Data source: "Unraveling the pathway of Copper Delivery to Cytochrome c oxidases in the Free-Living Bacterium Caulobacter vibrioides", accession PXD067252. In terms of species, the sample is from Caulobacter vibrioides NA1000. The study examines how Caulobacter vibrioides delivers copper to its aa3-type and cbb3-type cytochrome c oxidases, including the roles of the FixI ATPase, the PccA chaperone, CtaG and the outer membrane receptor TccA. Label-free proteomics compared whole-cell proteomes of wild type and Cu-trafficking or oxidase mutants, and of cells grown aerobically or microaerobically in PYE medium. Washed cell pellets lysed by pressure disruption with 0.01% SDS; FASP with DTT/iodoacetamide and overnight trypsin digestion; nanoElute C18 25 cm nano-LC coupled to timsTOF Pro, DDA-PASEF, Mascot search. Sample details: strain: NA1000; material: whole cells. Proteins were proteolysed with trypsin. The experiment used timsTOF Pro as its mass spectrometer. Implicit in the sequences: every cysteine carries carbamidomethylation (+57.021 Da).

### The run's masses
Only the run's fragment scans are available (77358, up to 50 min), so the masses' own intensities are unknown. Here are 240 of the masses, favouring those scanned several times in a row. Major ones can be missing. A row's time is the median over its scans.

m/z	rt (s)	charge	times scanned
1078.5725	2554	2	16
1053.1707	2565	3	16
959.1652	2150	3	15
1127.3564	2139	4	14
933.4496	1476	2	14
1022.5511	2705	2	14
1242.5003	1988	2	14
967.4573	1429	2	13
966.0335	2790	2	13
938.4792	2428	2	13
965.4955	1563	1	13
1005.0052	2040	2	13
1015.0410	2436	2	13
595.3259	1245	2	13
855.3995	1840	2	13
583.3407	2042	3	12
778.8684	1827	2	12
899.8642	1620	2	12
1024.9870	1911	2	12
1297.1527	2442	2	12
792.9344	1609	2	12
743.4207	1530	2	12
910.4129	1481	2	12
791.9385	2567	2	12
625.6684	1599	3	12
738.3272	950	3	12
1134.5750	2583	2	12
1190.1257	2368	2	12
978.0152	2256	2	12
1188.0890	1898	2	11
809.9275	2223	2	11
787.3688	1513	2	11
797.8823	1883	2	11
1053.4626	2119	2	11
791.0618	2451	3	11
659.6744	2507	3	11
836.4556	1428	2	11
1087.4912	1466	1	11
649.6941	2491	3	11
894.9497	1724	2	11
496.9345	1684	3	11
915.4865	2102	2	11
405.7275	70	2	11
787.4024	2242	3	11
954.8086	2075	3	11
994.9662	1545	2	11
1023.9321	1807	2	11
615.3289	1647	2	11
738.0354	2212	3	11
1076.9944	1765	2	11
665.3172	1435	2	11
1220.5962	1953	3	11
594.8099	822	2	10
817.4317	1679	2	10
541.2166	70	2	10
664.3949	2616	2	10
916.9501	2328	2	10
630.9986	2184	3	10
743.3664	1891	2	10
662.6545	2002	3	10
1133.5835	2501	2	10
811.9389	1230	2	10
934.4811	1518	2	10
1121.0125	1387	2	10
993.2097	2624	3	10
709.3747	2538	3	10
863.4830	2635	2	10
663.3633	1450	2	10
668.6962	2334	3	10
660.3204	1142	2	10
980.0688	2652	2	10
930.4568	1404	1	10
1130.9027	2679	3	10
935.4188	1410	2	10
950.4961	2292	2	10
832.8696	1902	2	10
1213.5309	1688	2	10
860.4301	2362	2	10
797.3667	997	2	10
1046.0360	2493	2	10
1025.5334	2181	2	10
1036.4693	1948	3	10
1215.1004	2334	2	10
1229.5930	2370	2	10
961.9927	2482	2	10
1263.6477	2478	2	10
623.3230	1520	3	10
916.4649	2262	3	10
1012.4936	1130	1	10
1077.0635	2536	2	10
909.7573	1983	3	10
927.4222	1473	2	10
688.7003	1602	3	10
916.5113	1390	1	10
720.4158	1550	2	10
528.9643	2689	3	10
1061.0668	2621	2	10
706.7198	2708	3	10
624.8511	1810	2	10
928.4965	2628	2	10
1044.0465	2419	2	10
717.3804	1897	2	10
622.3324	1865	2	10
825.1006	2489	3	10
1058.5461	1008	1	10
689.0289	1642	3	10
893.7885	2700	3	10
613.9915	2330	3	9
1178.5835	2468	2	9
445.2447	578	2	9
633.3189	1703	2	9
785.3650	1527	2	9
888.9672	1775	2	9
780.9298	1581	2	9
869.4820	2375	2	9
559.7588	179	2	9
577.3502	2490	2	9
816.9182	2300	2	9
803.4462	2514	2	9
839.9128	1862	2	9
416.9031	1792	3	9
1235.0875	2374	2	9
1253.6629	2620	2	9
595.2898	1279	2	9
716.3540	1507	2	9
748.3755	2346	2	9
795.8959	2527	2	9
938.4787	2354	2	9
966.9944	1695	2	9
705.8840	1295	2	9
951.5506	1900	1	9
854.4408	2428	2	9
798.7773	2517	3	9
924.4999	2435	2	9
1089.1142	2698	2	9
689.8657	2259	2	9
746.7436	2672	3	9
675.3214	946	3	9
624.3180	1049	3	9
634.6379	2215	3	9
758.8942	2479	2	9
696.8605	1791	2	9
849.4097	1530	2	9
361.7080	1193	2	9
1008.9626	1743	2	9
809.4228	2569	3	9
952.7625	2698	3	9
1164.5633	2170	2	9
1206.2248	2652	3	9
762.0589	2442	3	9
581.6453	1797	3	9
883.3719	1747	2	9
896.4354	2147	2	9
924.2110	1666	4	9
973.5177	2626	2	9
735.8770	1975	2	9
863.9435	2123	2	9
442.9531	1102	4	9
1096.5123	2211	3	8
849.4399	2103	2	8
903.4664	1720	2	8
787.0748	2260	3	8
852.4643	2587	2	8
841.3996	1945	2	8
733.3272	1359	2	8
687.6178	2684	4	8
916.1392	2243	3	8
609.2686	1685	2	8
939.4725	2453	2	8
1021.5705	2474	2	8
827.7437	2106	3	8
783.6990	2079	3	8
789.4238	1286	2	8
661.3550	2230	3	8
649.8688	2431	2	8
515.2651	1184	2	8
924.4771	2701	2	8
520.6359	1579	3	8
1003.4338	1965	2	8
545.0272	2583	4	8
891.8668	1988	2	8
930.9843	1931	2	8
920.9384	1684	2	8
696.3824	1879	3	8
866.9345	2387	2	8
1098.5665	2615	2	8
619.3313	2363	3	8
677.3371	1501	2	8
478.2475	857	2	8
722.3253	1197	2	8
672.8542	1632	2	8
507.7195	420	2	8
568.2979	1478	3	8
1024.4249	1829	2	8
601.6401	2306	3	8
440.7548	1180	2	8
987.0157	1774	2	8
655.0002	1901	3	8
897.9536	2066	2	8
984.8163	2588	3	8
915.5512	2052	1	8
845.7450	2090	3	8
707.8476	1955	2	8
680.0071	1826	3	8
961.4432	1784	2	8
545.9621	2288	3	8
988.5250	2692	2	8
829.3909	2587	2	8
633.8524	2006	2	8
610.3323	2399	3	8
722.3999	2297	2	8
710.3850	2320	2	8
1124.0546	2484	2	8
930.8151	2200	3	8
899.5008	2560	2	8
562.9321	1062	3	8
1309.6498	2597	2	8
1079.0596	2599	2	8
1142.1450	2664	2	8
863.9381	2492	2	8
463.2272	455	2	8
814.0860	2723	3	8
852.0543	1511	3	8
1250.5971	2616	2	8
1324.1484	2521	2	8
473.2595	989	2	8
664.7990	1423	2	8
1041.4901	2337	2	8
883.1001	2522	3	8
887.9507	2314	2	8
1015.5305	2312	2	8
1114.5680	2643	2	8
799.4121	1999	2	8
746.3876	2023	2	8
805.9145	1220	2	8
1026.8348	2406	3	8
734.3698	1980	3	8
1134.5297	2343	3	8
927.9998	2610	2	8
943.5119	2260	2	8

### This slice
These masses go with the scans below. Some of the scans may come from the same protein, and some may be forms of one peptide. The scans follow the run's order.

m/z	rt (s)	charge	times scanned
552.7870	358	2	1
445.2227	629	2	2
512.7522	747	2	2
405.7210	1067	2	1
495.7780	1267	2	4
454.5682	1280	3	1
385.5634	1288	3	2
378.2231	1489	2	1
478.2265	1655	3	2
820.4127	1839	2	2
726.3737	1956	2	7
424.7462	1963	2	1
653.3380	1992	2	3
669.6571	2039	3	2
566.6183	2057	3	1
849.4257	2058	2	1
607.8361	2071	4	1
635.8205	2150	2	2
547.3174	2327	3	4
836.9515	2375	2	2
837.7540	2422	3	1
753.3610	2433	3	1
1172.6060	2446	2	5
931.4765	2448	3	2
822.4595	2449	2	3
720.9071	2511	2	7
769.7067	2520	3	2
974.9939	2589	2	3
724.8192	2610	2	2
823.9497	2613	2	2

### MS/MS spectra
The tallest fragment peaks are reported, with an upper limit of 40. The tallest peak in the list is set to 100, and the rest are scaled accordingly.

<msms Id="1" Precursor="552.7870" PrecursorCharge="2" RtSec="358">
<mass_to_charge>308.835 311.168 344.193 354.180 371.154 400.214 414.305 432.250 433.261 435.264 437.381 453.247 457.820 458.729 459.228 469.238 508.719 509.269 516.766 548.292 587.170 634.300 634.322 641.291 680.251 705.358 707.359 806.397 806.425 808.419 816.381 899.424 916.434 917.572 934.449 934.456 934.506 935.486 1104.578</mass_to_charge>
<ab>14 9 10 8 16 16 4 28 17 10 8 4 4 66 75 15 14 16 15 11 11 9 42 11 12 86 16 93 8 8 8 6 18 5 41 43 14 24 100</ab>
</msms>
Assigned peaks: 806.397 is y7; 705.358 is y6; 459.228 is y8-NH3++; 458.729 is y8-H2O++; 934.456 is y8; 634.322 is y5; 432.250 is y3; 916.434 is y8-H2O; 400.214 is b4; 453.247 is b5-H2O
Top hit: AVQTASDEKR, probability 99%

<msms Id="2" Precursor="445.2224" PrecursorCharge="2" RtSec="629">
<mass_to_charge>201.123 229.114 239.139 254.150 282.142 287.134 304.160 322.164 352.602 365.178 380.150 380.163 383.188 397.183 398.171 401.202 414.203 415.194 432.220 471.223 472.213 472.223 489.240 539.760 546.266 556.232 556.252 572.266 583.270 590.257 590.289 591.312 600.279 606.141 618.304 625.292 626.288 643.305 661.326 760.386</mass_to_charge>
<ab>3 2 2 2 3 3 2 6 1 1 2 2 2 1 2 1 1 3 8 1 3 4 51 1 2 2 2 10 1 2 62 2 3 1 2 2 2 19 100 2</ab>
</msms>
Assigned peaks: 661.326 is y6; 590.289 is y5; 489.240 is y4; 432.220 is y3; 322.164 is y6-H2O++; 415.194 is y3-NH3; 472.213 is y4-NH3; 201.123 is a2; 287.134 is y2-NH3; 282.142 is b3-H2O; 760.386 is y7; 383.188 is b4-H2O; 304.160 is y2; 401.202 is b4
Top hit: EVATGQER, probability 99%

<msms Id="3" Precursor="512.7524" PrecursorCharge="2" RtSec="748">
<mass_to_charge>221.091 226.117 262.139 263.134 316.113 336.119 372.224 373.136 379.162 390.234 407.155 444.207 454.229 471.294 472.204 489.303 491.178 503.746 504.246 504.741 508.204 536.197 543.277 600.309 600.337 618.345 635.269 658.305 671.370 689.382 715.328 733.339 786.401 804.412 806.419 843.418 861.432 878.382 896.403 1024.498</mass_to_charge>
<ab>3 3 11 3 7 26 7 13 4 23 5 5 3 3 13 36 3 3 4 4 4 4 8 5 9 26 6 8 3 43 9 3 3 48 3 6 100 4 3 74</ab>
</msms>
Assigned peaks: 861.432 is y8; 1024.498 is precursor; 804.412 is y7; 689.382 is y6; 489.303 is y4; 618.345 is y5; 336.119 is b3; 390.234 is y3; 373.136 is GDAE internal; 262.139 is y2; 600.337 is y5-H2O; 372.224 is y3-H2O; 316.113 is DAE internal; 843.418 is y8-H2O; 635.269 is b6; 407.155 is b4; 504.246 is precursor-H2O++ isotope; 536.197 is b5; 379.162 is a4; 878.382 is b8; 508.204 is a5; 503.746 is precursor-H2O++; 786.401 is y7-H2O; 671.370 is y6-H2O; 471.294 is y4-H2O; 221.091 is b2
Top hit: YGDAEVKDK, probability 99%

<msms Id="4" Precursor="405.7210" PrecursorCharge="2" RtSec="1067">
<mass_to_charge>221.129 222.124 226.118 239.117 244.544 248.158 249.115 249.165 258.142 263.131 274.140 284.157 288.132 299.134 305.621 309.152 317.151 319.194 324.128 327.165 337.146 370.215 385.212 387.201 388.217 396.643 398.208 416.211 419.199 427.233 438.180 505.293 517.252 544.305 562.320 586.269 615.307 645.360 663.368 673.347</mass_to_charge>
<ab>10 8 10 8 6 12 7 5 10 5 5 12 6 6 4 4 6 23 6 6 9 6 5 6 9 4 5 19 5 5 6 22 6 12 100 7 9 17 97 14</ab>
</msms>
Assigned peaks: 562.320 is y6; 663.368 is y7; 319.194 is y3; 505.293 is y5; 645.360 is y7-H2O; 248.158 is y2; 544.305 is y6-H2O; 258.142 is TGV internal; 221.129 is a2; 388.217 is y4-H2O; 288.132 is b3-H2O; 387.201 is b4-H2O
Top hit: FTGVSATK, probability 99%

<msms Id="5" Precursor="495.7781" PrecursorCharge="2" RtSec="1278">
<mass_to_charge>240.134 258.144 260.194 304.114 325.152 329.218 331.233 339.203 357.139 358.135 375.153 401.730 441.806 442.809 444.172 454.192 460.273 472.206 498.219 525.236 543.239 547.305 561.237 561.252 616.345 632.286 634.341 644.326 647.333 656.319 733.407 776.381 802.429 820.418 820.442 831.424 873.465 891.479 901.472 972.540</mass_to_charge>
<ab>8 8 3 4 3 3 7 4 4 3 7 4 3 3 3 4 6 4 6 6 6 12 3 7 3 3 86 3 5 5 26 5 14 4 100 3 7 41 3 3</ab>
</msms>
Assigned peaks: 820.442 is y8; 634.341 is y6; 891.479 is y9; 733.407 is y7; 802.429 is y8-H2O; 547.305 is y5; 240.134 is b3-H2O; 258.144 is b3; 331.233 is y3; 873.465 is y9-H2O; 460.273 is y4; 339.203 is b4-H2O; 304.114 is SSE internal; 260.194 is y2
Top hit: VASVSSEALK, probability 99%

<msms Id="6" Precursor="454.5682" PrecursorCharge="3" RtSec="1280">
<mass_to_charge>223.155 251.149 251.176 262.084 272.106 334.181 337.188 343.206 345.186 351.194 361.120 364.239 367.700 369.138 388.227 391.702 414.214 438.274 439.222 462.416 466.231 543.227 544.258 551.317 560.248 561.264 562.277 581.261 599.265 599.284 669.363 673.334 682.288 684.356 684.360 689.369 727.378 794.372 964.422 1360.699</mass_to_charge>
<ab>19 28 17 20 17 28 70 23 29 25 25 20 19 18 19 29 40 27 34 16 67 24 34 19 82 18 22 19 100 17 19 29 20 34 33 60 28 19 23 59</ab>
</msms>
Assigned peaks: 560.248 is b5; 689.369 is y5; 414.214 is HLY internal; 439.222 is y3; 345.186 is y5++; 673.334 is b6; 361.120 is CEA internal; 543.227 is b5-NH3; 364.239 is IHL internal; 272.106 is b2-NH3; 599.284 is b10-H2O++
Top hit: KCEAAIHLYEK, probability 90%

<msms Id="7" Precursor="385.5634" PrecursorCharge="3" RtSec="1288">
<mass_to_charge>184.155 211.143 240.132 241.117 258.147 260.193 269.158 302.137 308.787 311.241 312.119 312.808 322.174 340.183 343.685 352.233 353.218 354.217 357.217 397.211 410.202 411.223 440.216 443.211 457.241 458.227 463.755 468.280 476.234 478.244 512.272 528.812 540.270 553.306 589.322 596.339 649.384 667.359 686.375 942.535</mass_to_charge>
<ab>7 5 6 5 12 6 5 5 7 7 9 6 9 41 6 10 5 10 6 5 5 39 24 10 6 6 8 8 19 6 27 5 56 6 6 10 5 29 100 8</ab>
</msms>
Assigned peaks: 686.375 is y6; 540.270 is PLEAE internal; 411.223 is PLEA internal; 476.234 is y4; 258.147 is y2-H2O; 354.217 is GAKP internal; 942.535 is y9; 589.322 is y5; 343.685 is y6++; 458.227 is y4-H2O
Top hit: VLGAKPLEAEK, probability 90%

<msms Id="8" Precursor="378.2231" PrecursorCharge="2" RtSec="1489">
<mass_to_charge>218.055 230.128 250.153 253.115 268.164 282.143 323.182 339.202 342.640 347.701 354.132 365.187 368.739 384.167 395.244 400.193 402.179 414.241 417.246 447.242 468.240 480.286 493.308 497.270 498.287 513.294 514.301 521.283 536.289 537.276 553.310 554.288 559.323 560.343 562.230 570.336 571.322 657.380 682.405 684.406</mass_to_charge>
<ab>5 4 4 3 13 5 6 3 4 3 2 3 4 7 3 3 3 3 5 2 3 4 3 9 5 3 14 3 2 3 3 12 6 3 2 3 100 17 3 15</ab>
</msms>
Assigned peaks: 571.322 is y5; 684.406 is y6; 514.301 is y4; 497.270 is y4-NH3; 417.246 is y3; 339.202 is b4; 553.310 is y5-H2O
Top hit: ALGPLER, probability 95%

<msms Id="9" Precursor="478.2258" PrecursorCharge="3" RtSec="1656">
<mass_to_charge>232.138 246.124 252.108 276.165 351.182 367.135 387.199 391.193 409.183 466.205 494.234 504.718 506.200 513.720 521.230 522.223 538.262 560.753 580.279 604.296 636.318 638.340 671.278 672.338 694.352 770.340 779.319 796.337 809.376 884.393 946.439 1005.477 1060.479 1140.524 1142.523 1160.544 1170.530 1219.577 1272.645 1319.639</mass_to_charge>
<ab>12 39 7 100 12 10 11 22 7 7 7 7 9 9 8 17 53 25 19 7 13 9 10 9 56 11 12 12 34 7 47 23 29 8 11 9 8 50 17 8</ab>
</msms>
Assigned peaks: 276.165 is y2; 694.352 is y6; 538.262 is y4; 946.439 is y8; 246.124 is a2; 809.376 is y7; 1060.479 is y9; 391.193 is y3; 580.279 is y10++; 1272.645 is y11; 522.223 is y9-NH3++; 796.337 is b7; 779.319 is b7-NH3; 1142.523 is y10-NH3; 367.135 is NHD internal; 521.230 is y4-NH3; 252.108 is NH internal; 466.205 is VNHD internal; 409.183 is HDGV internal
Top hit: CLVNHDGVFDTR, probability 99%

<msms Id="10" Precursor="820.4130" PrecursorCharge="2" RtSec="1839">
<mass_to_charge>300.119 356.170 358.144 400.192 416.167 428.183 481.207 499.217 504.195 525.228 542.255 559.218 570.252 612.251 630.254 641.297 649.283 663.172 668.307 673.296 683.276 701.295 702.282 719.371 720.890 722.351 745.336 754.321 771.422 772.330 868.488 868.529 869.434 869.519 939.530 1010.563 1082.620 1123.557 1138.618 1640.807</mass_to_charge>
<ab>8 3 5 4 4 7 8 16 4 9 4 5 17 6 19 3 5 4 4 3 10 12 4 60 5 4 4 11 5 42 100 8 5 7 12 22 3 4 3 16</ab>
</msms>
Assigned peaks: 868.488 is y8; 719.371 is y15++; 772.330 is b9; 1010.563 is y10; 630.254 is b7; 499.217 is PDSGAA internal; 939.530 is y9; 701.295 is b8; 754.321 is b9-H2O; 683.276 is b8-H2O; 300.119 is PDS internal; 612.251 is b7-H2O; 559.218 is b6; 1138.618 is y12; 673.296 is a8
Top hit: MAPDSGAAAPPVIDTAR, probability 90%

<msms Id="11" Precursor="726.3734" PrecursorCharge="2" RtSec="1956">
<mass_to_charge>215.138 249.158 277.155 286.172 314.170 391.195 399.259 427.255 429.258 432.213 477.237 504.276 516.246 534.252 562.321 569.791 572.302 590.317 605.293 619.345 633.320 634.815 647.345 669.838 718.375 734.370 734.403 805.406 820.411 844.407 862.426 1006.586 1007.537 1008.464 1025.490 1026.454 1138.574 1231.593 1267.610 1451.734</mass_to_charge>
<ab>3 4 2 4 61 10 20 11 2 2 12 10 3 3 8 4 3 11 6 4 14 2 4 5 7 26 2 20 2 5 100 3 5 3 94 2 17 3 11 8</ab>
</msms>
Assigned peaks: 862.426 is y8; 1025.490 is y9; 314.170 is b3; 734.370 is y6; 399.259 is a4; 805.406 is y7; 1138.574 is y10; 633.320 is y5; 477.237 is AEIY internal; 590.317 is b5; 427.255 is b4; 1267.610 is y11; 504.276 is y4; 391.195 is y3; 1451.734 is precursor; 562.321 is a5; 718.375 is b7; 669.838 is y12++; 844.407 is y8-H2O; 249.158 is IY-CO internal; 647.345 is b6; 286.172 is a3; 619.345 is a6; 569.791 is y10++; 1008.464 is y9-NH3; 572.302 is b5-H2O; 277.155 is IY internal
Top hit: IAEIYGATEISER, probability 99%

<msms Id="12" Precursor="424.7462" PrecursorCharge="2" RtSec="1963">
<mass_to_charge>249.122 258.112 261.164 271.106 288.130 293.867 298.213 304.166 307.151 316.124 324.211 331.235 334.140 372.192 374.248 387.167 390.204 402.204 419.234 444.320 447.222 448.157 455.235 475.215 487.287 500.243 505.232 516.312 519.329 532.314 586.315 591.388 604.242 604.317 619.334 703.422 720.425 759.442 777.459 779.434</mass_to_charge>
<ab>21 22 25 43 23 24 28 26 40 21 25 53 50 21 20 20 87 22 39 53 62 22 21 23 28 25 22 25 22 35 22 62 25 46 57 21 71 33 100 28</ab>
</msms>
Assigned peaks: 777.459 is y7; 390.204 is EFL internal; 720.425 is y6; 447.222 is GEFL internal; 591.388 is y5; 331.235 is y3; 444.320 is y4; 334.140 is GEF internal; 759.442 is y7-H2O; 298.213 is LLA internal; 500.243 is b5-H2O; 258.112 is b3; 372.192 is EFL-H2O internal; 387.167 is b4-H2O
Top hit: AGEFLLAK, probability 99%

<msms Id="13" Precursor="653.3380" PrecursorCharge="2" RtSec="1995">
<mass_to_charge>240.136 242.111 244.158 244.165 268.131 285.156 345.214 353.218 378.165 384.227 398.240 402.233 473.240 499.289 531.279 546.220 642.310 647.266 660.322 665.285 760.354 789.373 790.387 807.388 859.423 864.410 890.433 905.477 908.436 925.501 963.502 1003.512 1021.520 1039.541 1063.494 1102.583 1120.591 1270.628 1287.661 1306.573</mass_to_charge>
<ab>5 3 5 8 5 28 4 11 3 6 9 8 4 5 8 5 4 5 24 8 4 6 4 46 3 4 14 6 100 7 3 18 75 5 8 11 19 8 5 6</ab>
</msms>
Assigned peaks: 908.436 is y8; 1021.520 is y9; 807.388 is y7; 285.156 is b3; 660.322 is y6; 1120.591 is y10; 1003.512 is y9-H2O; 890.433 is y8-H2O; 1102.583 is y10-H2O; 398.240 is b4; 402.233 is y4; 531.279 is y5; 244.165 is y2; 384.227 is y4-H2O; 789.373 is y7-H2O; 499.289 is b5; 268.131 is b3-NH3; 345.214 is y3; 642.310 is y6-H2O; 378.165 is TFE internal
Top hit: ANVLTFEEGTPK, probability 99%

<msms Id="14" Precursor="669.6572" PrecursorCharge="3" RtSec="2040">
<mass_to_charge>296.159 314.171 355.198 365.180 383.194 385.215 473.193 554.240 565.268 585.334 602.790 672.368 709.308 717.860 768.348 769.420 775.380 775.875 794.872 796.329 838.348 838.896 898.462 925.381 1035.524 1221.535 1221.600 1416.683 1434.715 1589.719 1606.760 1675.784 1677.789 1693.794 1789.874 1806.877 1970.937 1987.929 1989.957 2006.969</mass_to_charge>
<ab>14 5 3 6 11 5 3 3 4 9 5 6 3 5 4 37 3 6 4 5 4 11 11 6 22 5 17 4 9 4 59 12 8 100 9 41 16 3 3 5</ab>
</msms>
Assigned peaks: 1693.794 is y15; 1606.760 is y14; 1806.877 is y16; 769.420 is y7; 1035.524 is y9; 1221.600 is y10; 296.159 is b3-H2O; 1675.784 is y15-H2O; 383.194 is b4-H2O; 898.462 is y8; 585.334 is y5; 1434.715 is y12; 672.368 is y6; 602.790 is y10-NH3++; 2006.969 is precursor; 385.215 is y7++; 314.171 is b3; 717.860 is y12++; 768.348 is b8-H2O; 794.872 is y14-H2O++; 565.268 is y15+++; 775.380 is y13++
Top hit: EALSGDNVWHEPSPAEIR, probability 99%

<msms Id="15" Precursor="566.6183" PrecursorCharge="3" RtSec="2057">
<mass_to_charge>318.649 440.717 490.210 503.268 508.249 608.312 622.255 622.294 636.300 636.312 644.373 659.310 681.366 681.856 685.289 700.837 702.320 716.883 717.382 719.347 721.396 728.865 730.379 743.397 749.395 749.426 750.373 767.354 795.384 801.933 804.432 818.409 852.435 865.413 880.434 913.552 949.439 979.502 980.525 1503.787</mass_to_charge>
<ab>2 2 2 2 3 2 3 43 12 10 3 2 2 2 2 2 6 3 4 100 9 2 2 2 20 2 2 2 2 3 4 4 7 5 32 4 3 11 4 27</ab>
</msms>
Assigned peaks: 719.347 is y7; 622.294 is y6; 880.434 is b8; 749.395 is b7; 979.502 is b9; 636.312 is b6; 721.396 is a7; 852.435 is a8; 702.320 is y7-NH3; 818.409 is y8; 508.249 is y4; 949.439 is y9; 608.312 is a6; 440.717 is b8++
Top hit: LENAHAIMVPGGFGER, probability 90%

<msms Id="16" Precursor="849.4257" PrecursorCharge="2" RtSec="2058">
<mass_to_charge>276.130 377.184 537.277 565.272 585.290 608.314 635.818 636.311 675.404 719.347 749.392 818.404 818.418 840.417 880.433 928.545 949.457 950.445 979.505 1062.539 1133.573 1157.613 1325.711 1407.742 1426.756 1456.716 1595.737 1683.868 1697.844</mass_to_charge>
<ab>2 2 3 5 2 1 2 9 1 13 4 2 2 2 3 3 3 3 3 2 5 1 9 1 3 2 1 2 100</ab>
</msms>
Same neutral mass as scan 15, at another charge and at about the same time. Shared peaks include scan 15's b6, b7, b8, b9, y7, y8 and y9.
Assigned peaks: 1697.844 is precursor; 719.347 is y7; 636.311 is b6; 565.272 is b5; 1133.573 is b11; 749.392 is b7; 880.433 is b8; 949.457 is y9; 537.277 is a5; 979.505 is b9; 840.417 is precursor-H2O++; 1062.539 is y10; 635.818 is y12++; 818.418 is y8; 608.314 is a6
Top hit: LENAHAIMVPGGFGER, probability 90%

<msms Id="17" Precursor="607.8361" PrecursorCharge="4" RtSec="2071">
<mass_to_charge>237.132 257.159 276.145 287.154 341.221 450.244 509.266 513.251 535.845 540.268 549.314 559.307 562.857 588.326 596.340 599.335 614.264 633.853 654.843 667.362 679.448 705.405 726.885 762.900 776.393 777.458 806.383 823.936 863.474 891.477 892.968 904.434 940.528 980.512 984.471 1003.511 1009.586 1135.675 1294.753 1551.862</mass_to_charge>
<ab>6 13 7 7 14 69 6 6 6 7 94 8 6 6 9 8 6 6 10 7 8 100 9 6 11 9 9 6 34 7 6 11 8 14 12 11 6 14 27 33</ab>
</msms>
Assigned peaks: 705.405 is y6; 549.314 is y4; 450.244 is y3; 863.474 is y8; 980.512 is y18++; 341.221 is b4; 257.159 is GAK internal; 726.885 is b14++; 679.448 is b7; 940.528 is b19++; 540.268 is PLEAE internal
Top hit: VLGAKPLEAEKSDNLSAGVVFQR, probability 90%

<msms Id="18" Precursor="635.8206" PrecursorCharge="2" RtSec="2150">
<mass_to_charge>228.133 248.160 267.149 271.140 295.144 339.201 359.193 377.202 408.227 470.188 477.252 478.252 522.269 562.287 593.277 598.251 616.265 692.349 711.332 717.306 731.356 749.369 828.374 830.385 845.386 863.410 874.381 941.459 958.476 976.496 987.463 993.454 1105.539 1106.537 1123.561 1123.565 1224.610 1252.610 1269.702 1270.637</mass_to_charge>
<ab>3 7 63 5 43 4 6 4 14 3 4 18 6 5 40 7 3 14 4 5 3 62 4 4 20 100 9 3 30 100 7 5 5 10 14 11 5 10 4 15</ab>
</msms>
Assigned peaks: 976.496 is y9; 863.410 is y8; 267.149 is a2; 749.369 is y7; 295.144 is b2; 593.277 is y5; 958.476 is y9-H2O; 845.386 is y8-H2O; 478.252 is y4; 1270.637 is precursor; 408.227 is b3; 1123.561 is y10; 692.349 is y6; 248.160 is y2; 522.269 is b4; 359.193 is y3-H2O; 562.287 is y10++; 1105.539 is y10-H2O; 271.140 is NGV internal; 377.202 is y3; 731.356 is y7-H2O; 228.133 is LN internal
Top hit: FFLNGVDTETK, probability 99%

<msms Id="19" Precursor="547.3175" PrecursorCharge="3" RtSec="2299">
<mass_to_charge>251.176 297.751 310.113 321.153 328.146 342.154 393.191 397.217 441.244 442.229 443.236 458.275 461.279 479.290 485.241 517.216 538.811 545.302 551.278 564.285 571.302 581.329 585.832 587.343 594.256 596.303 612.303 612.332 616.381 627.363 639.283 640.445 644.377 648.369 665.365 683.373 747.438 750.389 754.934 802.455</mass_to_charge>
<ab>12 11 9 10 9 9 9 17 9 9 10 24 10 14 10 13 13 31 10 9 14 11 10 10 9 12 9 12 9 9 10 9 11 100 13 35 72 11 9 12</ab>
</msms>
Assigned peaks: 648.369 is y6; 747.438 is y7; 683.373 is b7; 479.290 is y9++; 665.365 is b7-H2O; 612.332 is b6; 442.229 is b4; 754.934 is y15-H2O++
Top hit: LQAEIGAPIVTTVATR, probability 90%

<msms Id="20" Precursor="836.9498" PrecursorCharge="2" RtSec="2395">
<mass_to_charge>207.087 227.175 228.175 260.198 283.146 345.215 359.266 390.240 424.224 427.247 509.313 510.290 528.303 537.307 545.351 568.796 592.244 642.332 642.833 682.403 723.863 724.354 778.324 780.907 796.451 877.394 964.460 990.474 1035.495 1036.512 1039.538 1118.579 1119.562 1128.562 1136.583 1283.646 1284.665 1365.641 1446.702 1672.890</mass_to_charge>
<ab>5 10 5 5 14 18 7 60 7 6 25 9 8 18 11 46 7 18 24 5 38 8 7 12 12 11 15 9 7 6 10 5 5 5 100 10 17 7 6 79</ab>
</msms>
Assigned peaks: 1136.583 is y9; 1672.890 is precursor; 390.240 is b3; 568.796 is y9++; 723.863 is y11++; 509.313 is a4; 642.833 is y10++ isotope; 642.332 is y10++; 537.307 is b4; 796.451 is y6; 545.351 is y4; 1039.538 is y8; 227.175 is b2; 1283.646 is y10; 359.266 is y3; 592.244 is PNENH internal; 778.324 is PNENHW internal; 424.224 is LYF internal; 1446.702 is y11; 260.198 is y2; 1118.579 is y9-H2O; 1119.562 is y9-NH3; 682.403 is y5; 1128.562 is b9
Top hit: LLYFPNENHWVLK, probability 99%

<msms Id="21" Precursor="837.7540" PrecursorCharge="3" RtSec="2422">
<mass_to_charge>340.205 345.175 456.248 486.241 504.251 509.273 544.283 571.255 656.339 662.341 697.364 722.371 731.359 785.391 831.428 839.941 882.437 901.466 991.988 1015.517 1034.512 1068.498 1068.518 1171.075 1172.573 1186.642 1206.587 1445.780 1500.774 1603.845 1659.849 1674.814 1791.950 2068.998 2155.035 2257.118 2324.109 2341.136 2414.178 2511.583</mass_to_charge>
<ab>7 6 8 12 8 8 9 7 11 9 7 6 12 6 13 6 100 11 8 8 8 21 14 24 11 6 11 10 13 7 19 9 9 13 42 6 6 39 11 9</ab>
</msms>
Assigned peaks: 882.437 is y7; 2155.035 is y19; 2341.136 is y21; 1171.075 is y21++; 1068.498 is y9; 1500.774 is b15; 731.359 is b8; 656.339 is y5; 1206.587 is y22++; 544.283 is b11++; 1034.512 is y18++; 1186.642 is b12; 2324.109 is y21-NH3; 345.175 is ASVS internal; 722.371 is b14++; 785.391 is y6
Top hit: VASVSSEALKDVAWGEPEQFSFK, probability 99%

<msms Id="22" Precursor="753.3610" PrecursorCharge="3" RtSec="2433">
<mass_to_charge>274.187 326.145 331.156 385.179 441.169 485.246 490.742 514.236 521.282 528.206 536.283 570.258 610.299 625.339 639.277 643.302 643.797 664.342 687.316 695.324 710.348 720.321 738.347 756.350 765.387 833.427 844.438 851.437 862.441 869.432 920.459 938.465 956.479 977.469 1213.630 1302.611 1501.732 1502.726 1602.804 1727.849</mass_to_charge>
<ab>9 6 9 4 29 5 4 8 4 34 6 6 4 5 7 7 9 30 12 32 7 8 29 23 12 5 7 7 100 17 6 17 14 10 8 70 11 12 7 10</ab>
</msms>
Assigned peaks: 862.441 is y8; 1302.611 is y12; 695.324 is y13++; 664.342 is y6; 738.347 is b7-H2O; 756.350 is b7; 938.465 is b9-H2O; 869.432 is b8; 956.479 is b9; 765.387 is y7; 1502.726 is y14; 977.469 is y9; 1727.849 is y17-H2O; 274.187 is y2; 844.438 is y8-H2O; 639.277 is b6-H2O; 851.437 is b8-H2O; 643.302 is y12-NH3++; 570.258 is b5; 536.283 is y4; 326.145 is PNN internal
Top hit: TTFYGSVLSPNNDPTGAFDVR, probability 99%

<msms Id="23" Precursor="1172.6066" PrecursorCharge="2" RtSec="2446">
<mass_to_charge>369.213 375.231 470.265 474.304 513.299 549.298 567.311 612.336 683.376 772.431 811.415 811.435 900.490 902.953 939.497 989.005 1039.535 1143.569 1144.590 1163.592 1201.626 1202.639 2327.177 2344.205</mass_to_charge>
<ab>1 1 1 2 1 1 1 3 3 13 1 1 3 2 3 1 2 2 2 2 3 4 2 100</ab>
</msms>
Assigned peaks: 2344.205 is precursor; 772.431 is y7; 1202.639 is y11 isotope; 1201.626 is y11; 900.490 is y8; 939.497 is b11; 612.336 is b7; 683.376 is b8; 1163.592 is precursor-H2O++; 474.304 is y4; 1143.569 is b13; 811.435 is b10; 369.213 is b4; 375.231 is y3; 470.265 is b5
Top hit: GPITTAAAGAQGFPGFQPSNVLSR, probability 90%

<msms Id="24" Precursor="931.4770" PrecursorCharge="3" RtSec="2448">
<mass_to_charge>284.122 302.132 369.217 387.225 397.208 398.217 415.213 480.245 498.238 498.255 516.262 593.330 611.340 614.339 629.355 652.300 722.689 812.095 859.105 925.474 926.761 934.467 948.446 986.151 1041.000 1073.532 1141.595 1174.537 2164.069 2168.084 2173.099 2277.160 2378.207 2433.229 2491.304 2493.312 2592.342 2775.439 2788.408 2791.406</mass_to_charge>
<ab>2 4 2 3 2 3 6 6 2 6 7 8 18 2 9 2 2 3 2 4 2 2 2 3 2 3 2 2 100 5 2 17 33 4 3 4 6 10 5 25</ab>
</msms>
Assigned peaks: 2164.069 is y21; 2378.207 is y23; 611.340 is b6-H2O; 2277.160 is y22; 629.355 is b6; 516.262 is b5; 498.255 is b5-H2O; 2592.342 is y25; 415.213 is b4; 925.474 is precursor-H2O+++; 302.132 is b3; 387.225 is a4; 2491.304 is y24; 1073.532 is y21-H2O++; 284.122 is b3-H2O; 652.300 is y6; 397.208 is b4-H2O
Top hit: EATITLPETVRPALGSSAQAFGFEGDK, probability 60%; alternatively something unlisted, probability 40%

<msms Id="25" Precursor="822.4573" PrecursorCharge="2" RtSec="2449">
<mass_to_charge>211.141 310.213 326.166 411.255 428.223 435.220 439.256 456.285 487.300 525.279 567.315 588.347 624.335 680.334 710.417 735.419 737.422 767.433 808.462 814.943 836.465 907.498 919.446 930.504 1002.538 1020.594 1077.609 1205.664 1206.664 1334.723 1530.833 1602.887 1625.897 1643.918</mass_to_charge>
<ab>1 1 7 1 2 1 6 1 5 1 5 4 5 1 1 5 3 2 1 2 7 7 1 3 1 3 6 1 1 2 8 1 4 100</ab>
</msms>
Assigned peaks: 1643.918 is precursor; 1530.833 is y14; 836.465 is y7; 907.498 is y8; 439.256 is b4; 1077.609 is y10; 735.419 is y6; 624.335 is b6; 567.315 is b5; 487.300 is y4; 588.347 is y5; 737.422 is b7; 1020.594 is y9; 310.213 is b3; 1206.664 is y11 isotope; 808.462 is b8; 1205.664 is y11
Top hit: IPVEQGLATFTALQR, probability 99%

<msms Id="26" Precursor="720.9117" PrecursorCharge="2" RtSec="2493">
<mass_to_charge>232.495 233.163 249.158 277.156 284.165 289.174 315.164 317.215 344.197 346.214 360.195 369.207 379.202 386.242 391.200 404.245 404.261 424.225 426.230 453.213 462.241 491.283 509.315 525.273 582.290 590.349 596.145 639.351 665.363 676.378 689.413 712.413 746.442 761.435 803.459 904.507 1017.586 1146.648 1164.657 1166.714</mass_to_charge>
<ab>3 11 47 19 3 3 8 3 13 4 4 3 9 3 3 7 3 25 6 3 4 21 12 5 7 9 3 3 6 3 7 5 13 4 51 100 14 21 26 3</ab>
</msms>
Assigned peaks: 904.507 is y10; 803.459 is y9; 249.158 is a2; 1164.657 is y12; 424.225 is b3; 1146.648 is y12-H2O; 491.283 is y5; 277.156 is b2; 1017.586 is y11; 746.442 is y8; 590.349 is y6; 315.164 is TGGV internal; 689.413 is y7; 404.245 is y4; 317.215 is y3; 386.242 is y4-H2O
Top hit: YIFITGGVVSSLGK, probability 99%

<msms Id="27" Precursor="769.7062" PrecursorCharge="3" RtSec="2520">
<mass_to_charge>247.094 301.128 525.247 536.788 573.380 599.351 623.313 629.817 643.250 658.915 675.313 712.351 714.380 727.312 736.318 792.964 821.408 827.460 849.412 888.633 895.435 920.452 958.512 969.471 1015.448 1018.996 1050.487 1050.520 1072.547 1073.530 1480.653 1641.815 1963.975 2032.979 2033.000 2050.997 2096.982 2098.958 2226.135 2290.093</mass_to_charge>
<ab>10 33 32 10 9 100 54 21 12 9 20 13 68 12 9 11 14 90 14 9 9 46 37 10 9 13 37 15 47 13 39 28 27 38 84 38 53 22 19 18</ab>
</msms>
Assigned peaks: 599.351 is y5; 827.460 is y7; 714.380 is y6; 623.313 is b6; 1072.547 is y9; 920.452 is b9; 1480.653 is b13; 958.512 is y8; 301.128 is WN internal; 525.247 is b10++; 629.817 is y10++; 675.313 is b12++; 849.412 is b8
Top hit: HGTVVEPEAEWNMLDPDVLR, probability 90%

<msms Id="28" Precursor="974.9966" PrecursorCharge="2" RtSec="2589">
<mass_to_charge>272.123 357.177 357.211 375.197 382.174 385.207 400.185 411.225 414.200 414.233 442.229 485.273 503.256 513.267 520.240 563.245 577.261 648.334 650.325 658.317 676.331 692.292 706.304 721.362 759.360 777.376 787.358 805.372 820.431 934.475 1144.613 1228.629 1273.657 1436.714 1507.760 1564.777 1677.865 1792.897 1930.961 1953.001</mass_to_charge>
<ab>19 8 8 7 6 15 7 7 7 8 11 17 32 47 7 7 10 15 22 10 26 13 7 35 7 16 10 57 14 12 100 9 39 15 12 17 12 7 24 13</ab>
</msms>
Assigned peaks: 1144.613 is y11; 805.372 is b8; 513.267 is b6; 1273.657 is y12; 721.362 is y7; 503.256 is y5; 676.331 is b7; 650.325 is y6; 272.123 is b3; 1564.777 is y15; 485.273 is a6; 777.376 is a8; 648.334 is a7; 1436.714 is y13; 385.207 is b4; 820.431 is y8; 1677.865 is y16; 934.475 is y9; 1507.760 is y14; 442.229 is b5; 787.358 is b8-H2O; 658.317 is b7-H2O; 1228.629 is b12; 357.211 is a4; 357.177 is DIGA internal; 414.233 is a5; 375.197 is y3; 1792.897 is y17
Top hit: GVDIGAYEPLNVAFGAEAR, probability 99%

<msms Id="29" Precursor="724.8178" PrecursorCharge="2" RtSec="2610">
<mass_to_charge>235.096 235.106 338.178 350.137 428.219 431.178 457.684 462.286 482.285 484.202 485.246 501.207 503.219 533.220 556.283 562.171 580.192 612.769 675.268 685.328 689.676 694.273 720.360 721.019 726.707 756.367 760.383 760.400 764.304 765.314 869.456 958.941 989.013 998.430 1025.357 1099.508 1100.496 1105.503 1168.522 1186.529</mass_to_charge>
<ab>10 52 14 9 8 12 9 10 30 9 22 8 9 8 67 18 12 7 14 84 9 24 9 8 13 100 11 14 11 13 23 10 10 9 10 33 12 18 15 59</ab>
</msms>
Assigned peaks: 756.367 is y6; 685.328 is y5; 556.283 is y4; 1186.529 is y10; 235.106 is a2; 1099.508 is y9; 869.456 is y7; 485.246 is y3; 562.171 is b5-H2O; 1168.522 is y10-H2O; 675.268 is b6-H2O; 338.178 is y2; 431.178 is SDDL internal; 580.192 is b5; 764.304 is b7; 350.137 is b3
Top hit: DFSDDLAEAFYR, probability 99%

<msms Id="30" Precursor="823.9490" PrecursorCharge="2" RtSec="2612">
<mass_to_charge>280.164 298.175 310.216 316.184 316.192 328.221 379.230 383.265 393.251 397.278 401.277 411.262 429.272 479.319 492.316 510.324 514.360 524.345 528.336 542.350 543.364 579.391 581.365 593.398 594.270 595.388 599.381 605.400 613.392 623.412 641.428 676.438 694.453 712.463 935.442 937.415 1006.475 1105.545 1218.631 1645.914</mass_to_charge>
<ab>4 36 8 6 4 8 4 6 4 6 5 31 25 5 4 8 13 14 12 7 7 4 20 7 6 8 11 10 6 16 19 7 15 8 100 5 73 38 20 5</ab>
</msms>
Assigned peaks: 935.442 is y8; 1006.475 is y9; 1105.545 is y10; 298.175 is b3-H2O; 411.262 is b4-H2O; 429.272 is b4; 1218.631 is y11; 641.428 is b6; 623.412 is b6-H2O; 694.453 is b7-H2O; 524.345 is b5-H2O; 514.360 is a5; 712.463 is b7; 328.221 is TIL internal; 542.350 is b5; 397.278 is ILVA internal; 316.184 is b3; 594.270 is y5; 401.277 is a4
Top hit: LTTILVAPLMTCSAR, probability 90%

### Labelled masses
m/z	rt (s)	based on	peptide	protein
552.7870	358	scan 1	AVQTASDEKR	Periplasmic multidrug efflux lipoprotein (A0A0H3C8Z7)
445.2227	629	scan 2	EVATGQER	Acylamino-acid-releasing enzyme (A0A0H3C9P9)
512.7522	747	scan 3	YGDAEVKDK	TonB-dependent outer membrane receptor (A0A0H3C848)
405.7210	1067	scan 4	FTGVSATK	pyrG
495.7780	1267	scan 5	VASVSSEALK	Acylamino-acid-releasing enzyme (A0A0H3C9P9)
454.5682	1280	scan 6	KCEAAIHLYEK	MarR-family HTH transcriptional regulator / N-acyltransferase (A0A0H3J4B5)
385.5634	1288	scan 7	VLGAKPLEAEK	TonB-dependent outer membrane receptor (A0A0H3C848)
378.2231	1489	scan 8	ALGPLER	MarR-family HTH transcriptional regulator / N-acyltransferase (A0A0H3J4B5)
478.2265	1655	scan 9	CLVNHDGVFDTR	Acylamino-acid-releasing enzyme (A0A0H3C9P9)
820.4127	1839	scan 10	MAPDSGAAAPPVIDTAR	Ferrous iron transport protein B (A0A0H3C5G5)
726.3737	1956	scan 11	IAEIYGATEISER	pyrG
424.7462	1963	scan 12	AGEFLLAK	MarR-family HTH transcriptional regulator / N-acyltransferase (A0A0H3J4B5)
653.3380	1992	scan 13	ANVLTFEEGTPK	TonB-dependent outer membrane receptor (A0A0H3C848)
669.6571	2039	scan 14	EALSGDNVWHEPSPAEIR	Ferrous iron transport protein B (A0A0H3C5G5)
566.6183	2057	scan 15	LENAHAIMVPGGFGER	pyrG
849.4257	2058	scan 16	LENAHAIMVPGGFGER	pyrG
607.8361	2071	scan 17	VLGAKPLEAEKSDNLSAGVVFQR	TonB-dependent outer membrane receptor (A0A0H3C848)
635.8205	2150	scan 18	FFLNGVDTETK	TonB-dependent outer membrane receptor (A0A0H3C848)
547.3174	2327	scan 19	LQAEIGAPIVTTVATR	Ferrous iron transport protein B (A0A0H3C5G5)
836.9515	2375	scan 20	LLYFPNENHWVLK	Acylamino-acid-releasing enzyme (A0A0H3C9P9)
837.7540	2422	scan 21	VASVSSEALKDVAWGEPEQFSFK	Acylamino-acid-releasing enzyme (A0A0H3C9P9)
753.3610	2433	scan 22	TTFYGSVLSPNNDPTGAFDVR	TonB-dependent outer membrane receptor (A0A0H3C848)
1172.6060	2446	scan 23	GPITTAAAGAQGFPGFQPSNVLSR	TonB-dependent outer membrane receptor (A0A0H3C848)
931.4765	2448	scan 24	EATITLPETVRPALGSSAQAFGFEGDK (uncertain)	Periplasmic multidrug efflux lipoprotein (A0A0H3C8Z7), if the peptide is right
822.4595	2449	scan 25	IPVEQGLATFTALQR	Acylamino-acid-releasing enzyme (A0A0H3C9P9)
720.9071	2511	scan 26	YIFITGGVVSSLGK	pyrG
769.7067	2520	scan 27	HGTVVEPEAEWNMLDPDVLR	GntR-family transcriptional regulator (A0A0H3C5M5)
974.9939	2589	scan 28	GVDIGAYEPLNVAFGAEAR	TonB-dependent outer membrane receptor (A0A0H3C848)
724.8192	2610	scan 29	DFSDDLAEAFYR	MarR-family HTH transcriptional regulator / N-acyltransferase (A0A0H3J4B5)
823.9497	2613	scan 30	LTTILVAPLMTCSAR	Ferrous iron transport protein B (A0A0H3C5G5)

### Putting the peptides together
- Scans 2, 5, 9, 20, 21 and 25: 6 peptides of Acylamino-acid-releasing enzyme (CCNA_02065, A0A0H3C9P9). These scans cover residues 327-334, 422-444, 576-587, 641-655 and 662-674 of its 700 residues.
- Scans 3, 7, 13, 17, 18, 22, 23 and 28: 8 peptides of TonB-dependent outer membrane receptor (CCNA_01738, A0A0H3C848). These scans cover residues 257-265, 393-411, 428-451, 553-575, 626-636, 689-700 and 720-740 of its 809 residues.
- Scans 4, 11, 15, 16 and 26: 4 peptides of CTP synthase (pyrG, B8GW64). These scans cover residues 4-17, 78-85, 350-365 and 461-473 of its 550 residues.
- Scans 6, 8, 12 and 29: 4 peptides of MarR-family HTH transcriptional regulator / N-acyltransferase (CCNA_03989, A0A0H3J4B5). These scans cover residues 76-82, 168-179, 253-260 and 280-290 of its 319 residues.
- Scans 10, 14, 19 and 30: 4 peptides of Ferrous iron transport protein B (CCNA_00749, A0A0H3C5G5). These scans cover residues 1-17, 151-166, 184-201 and 370-384 of its 631 residues.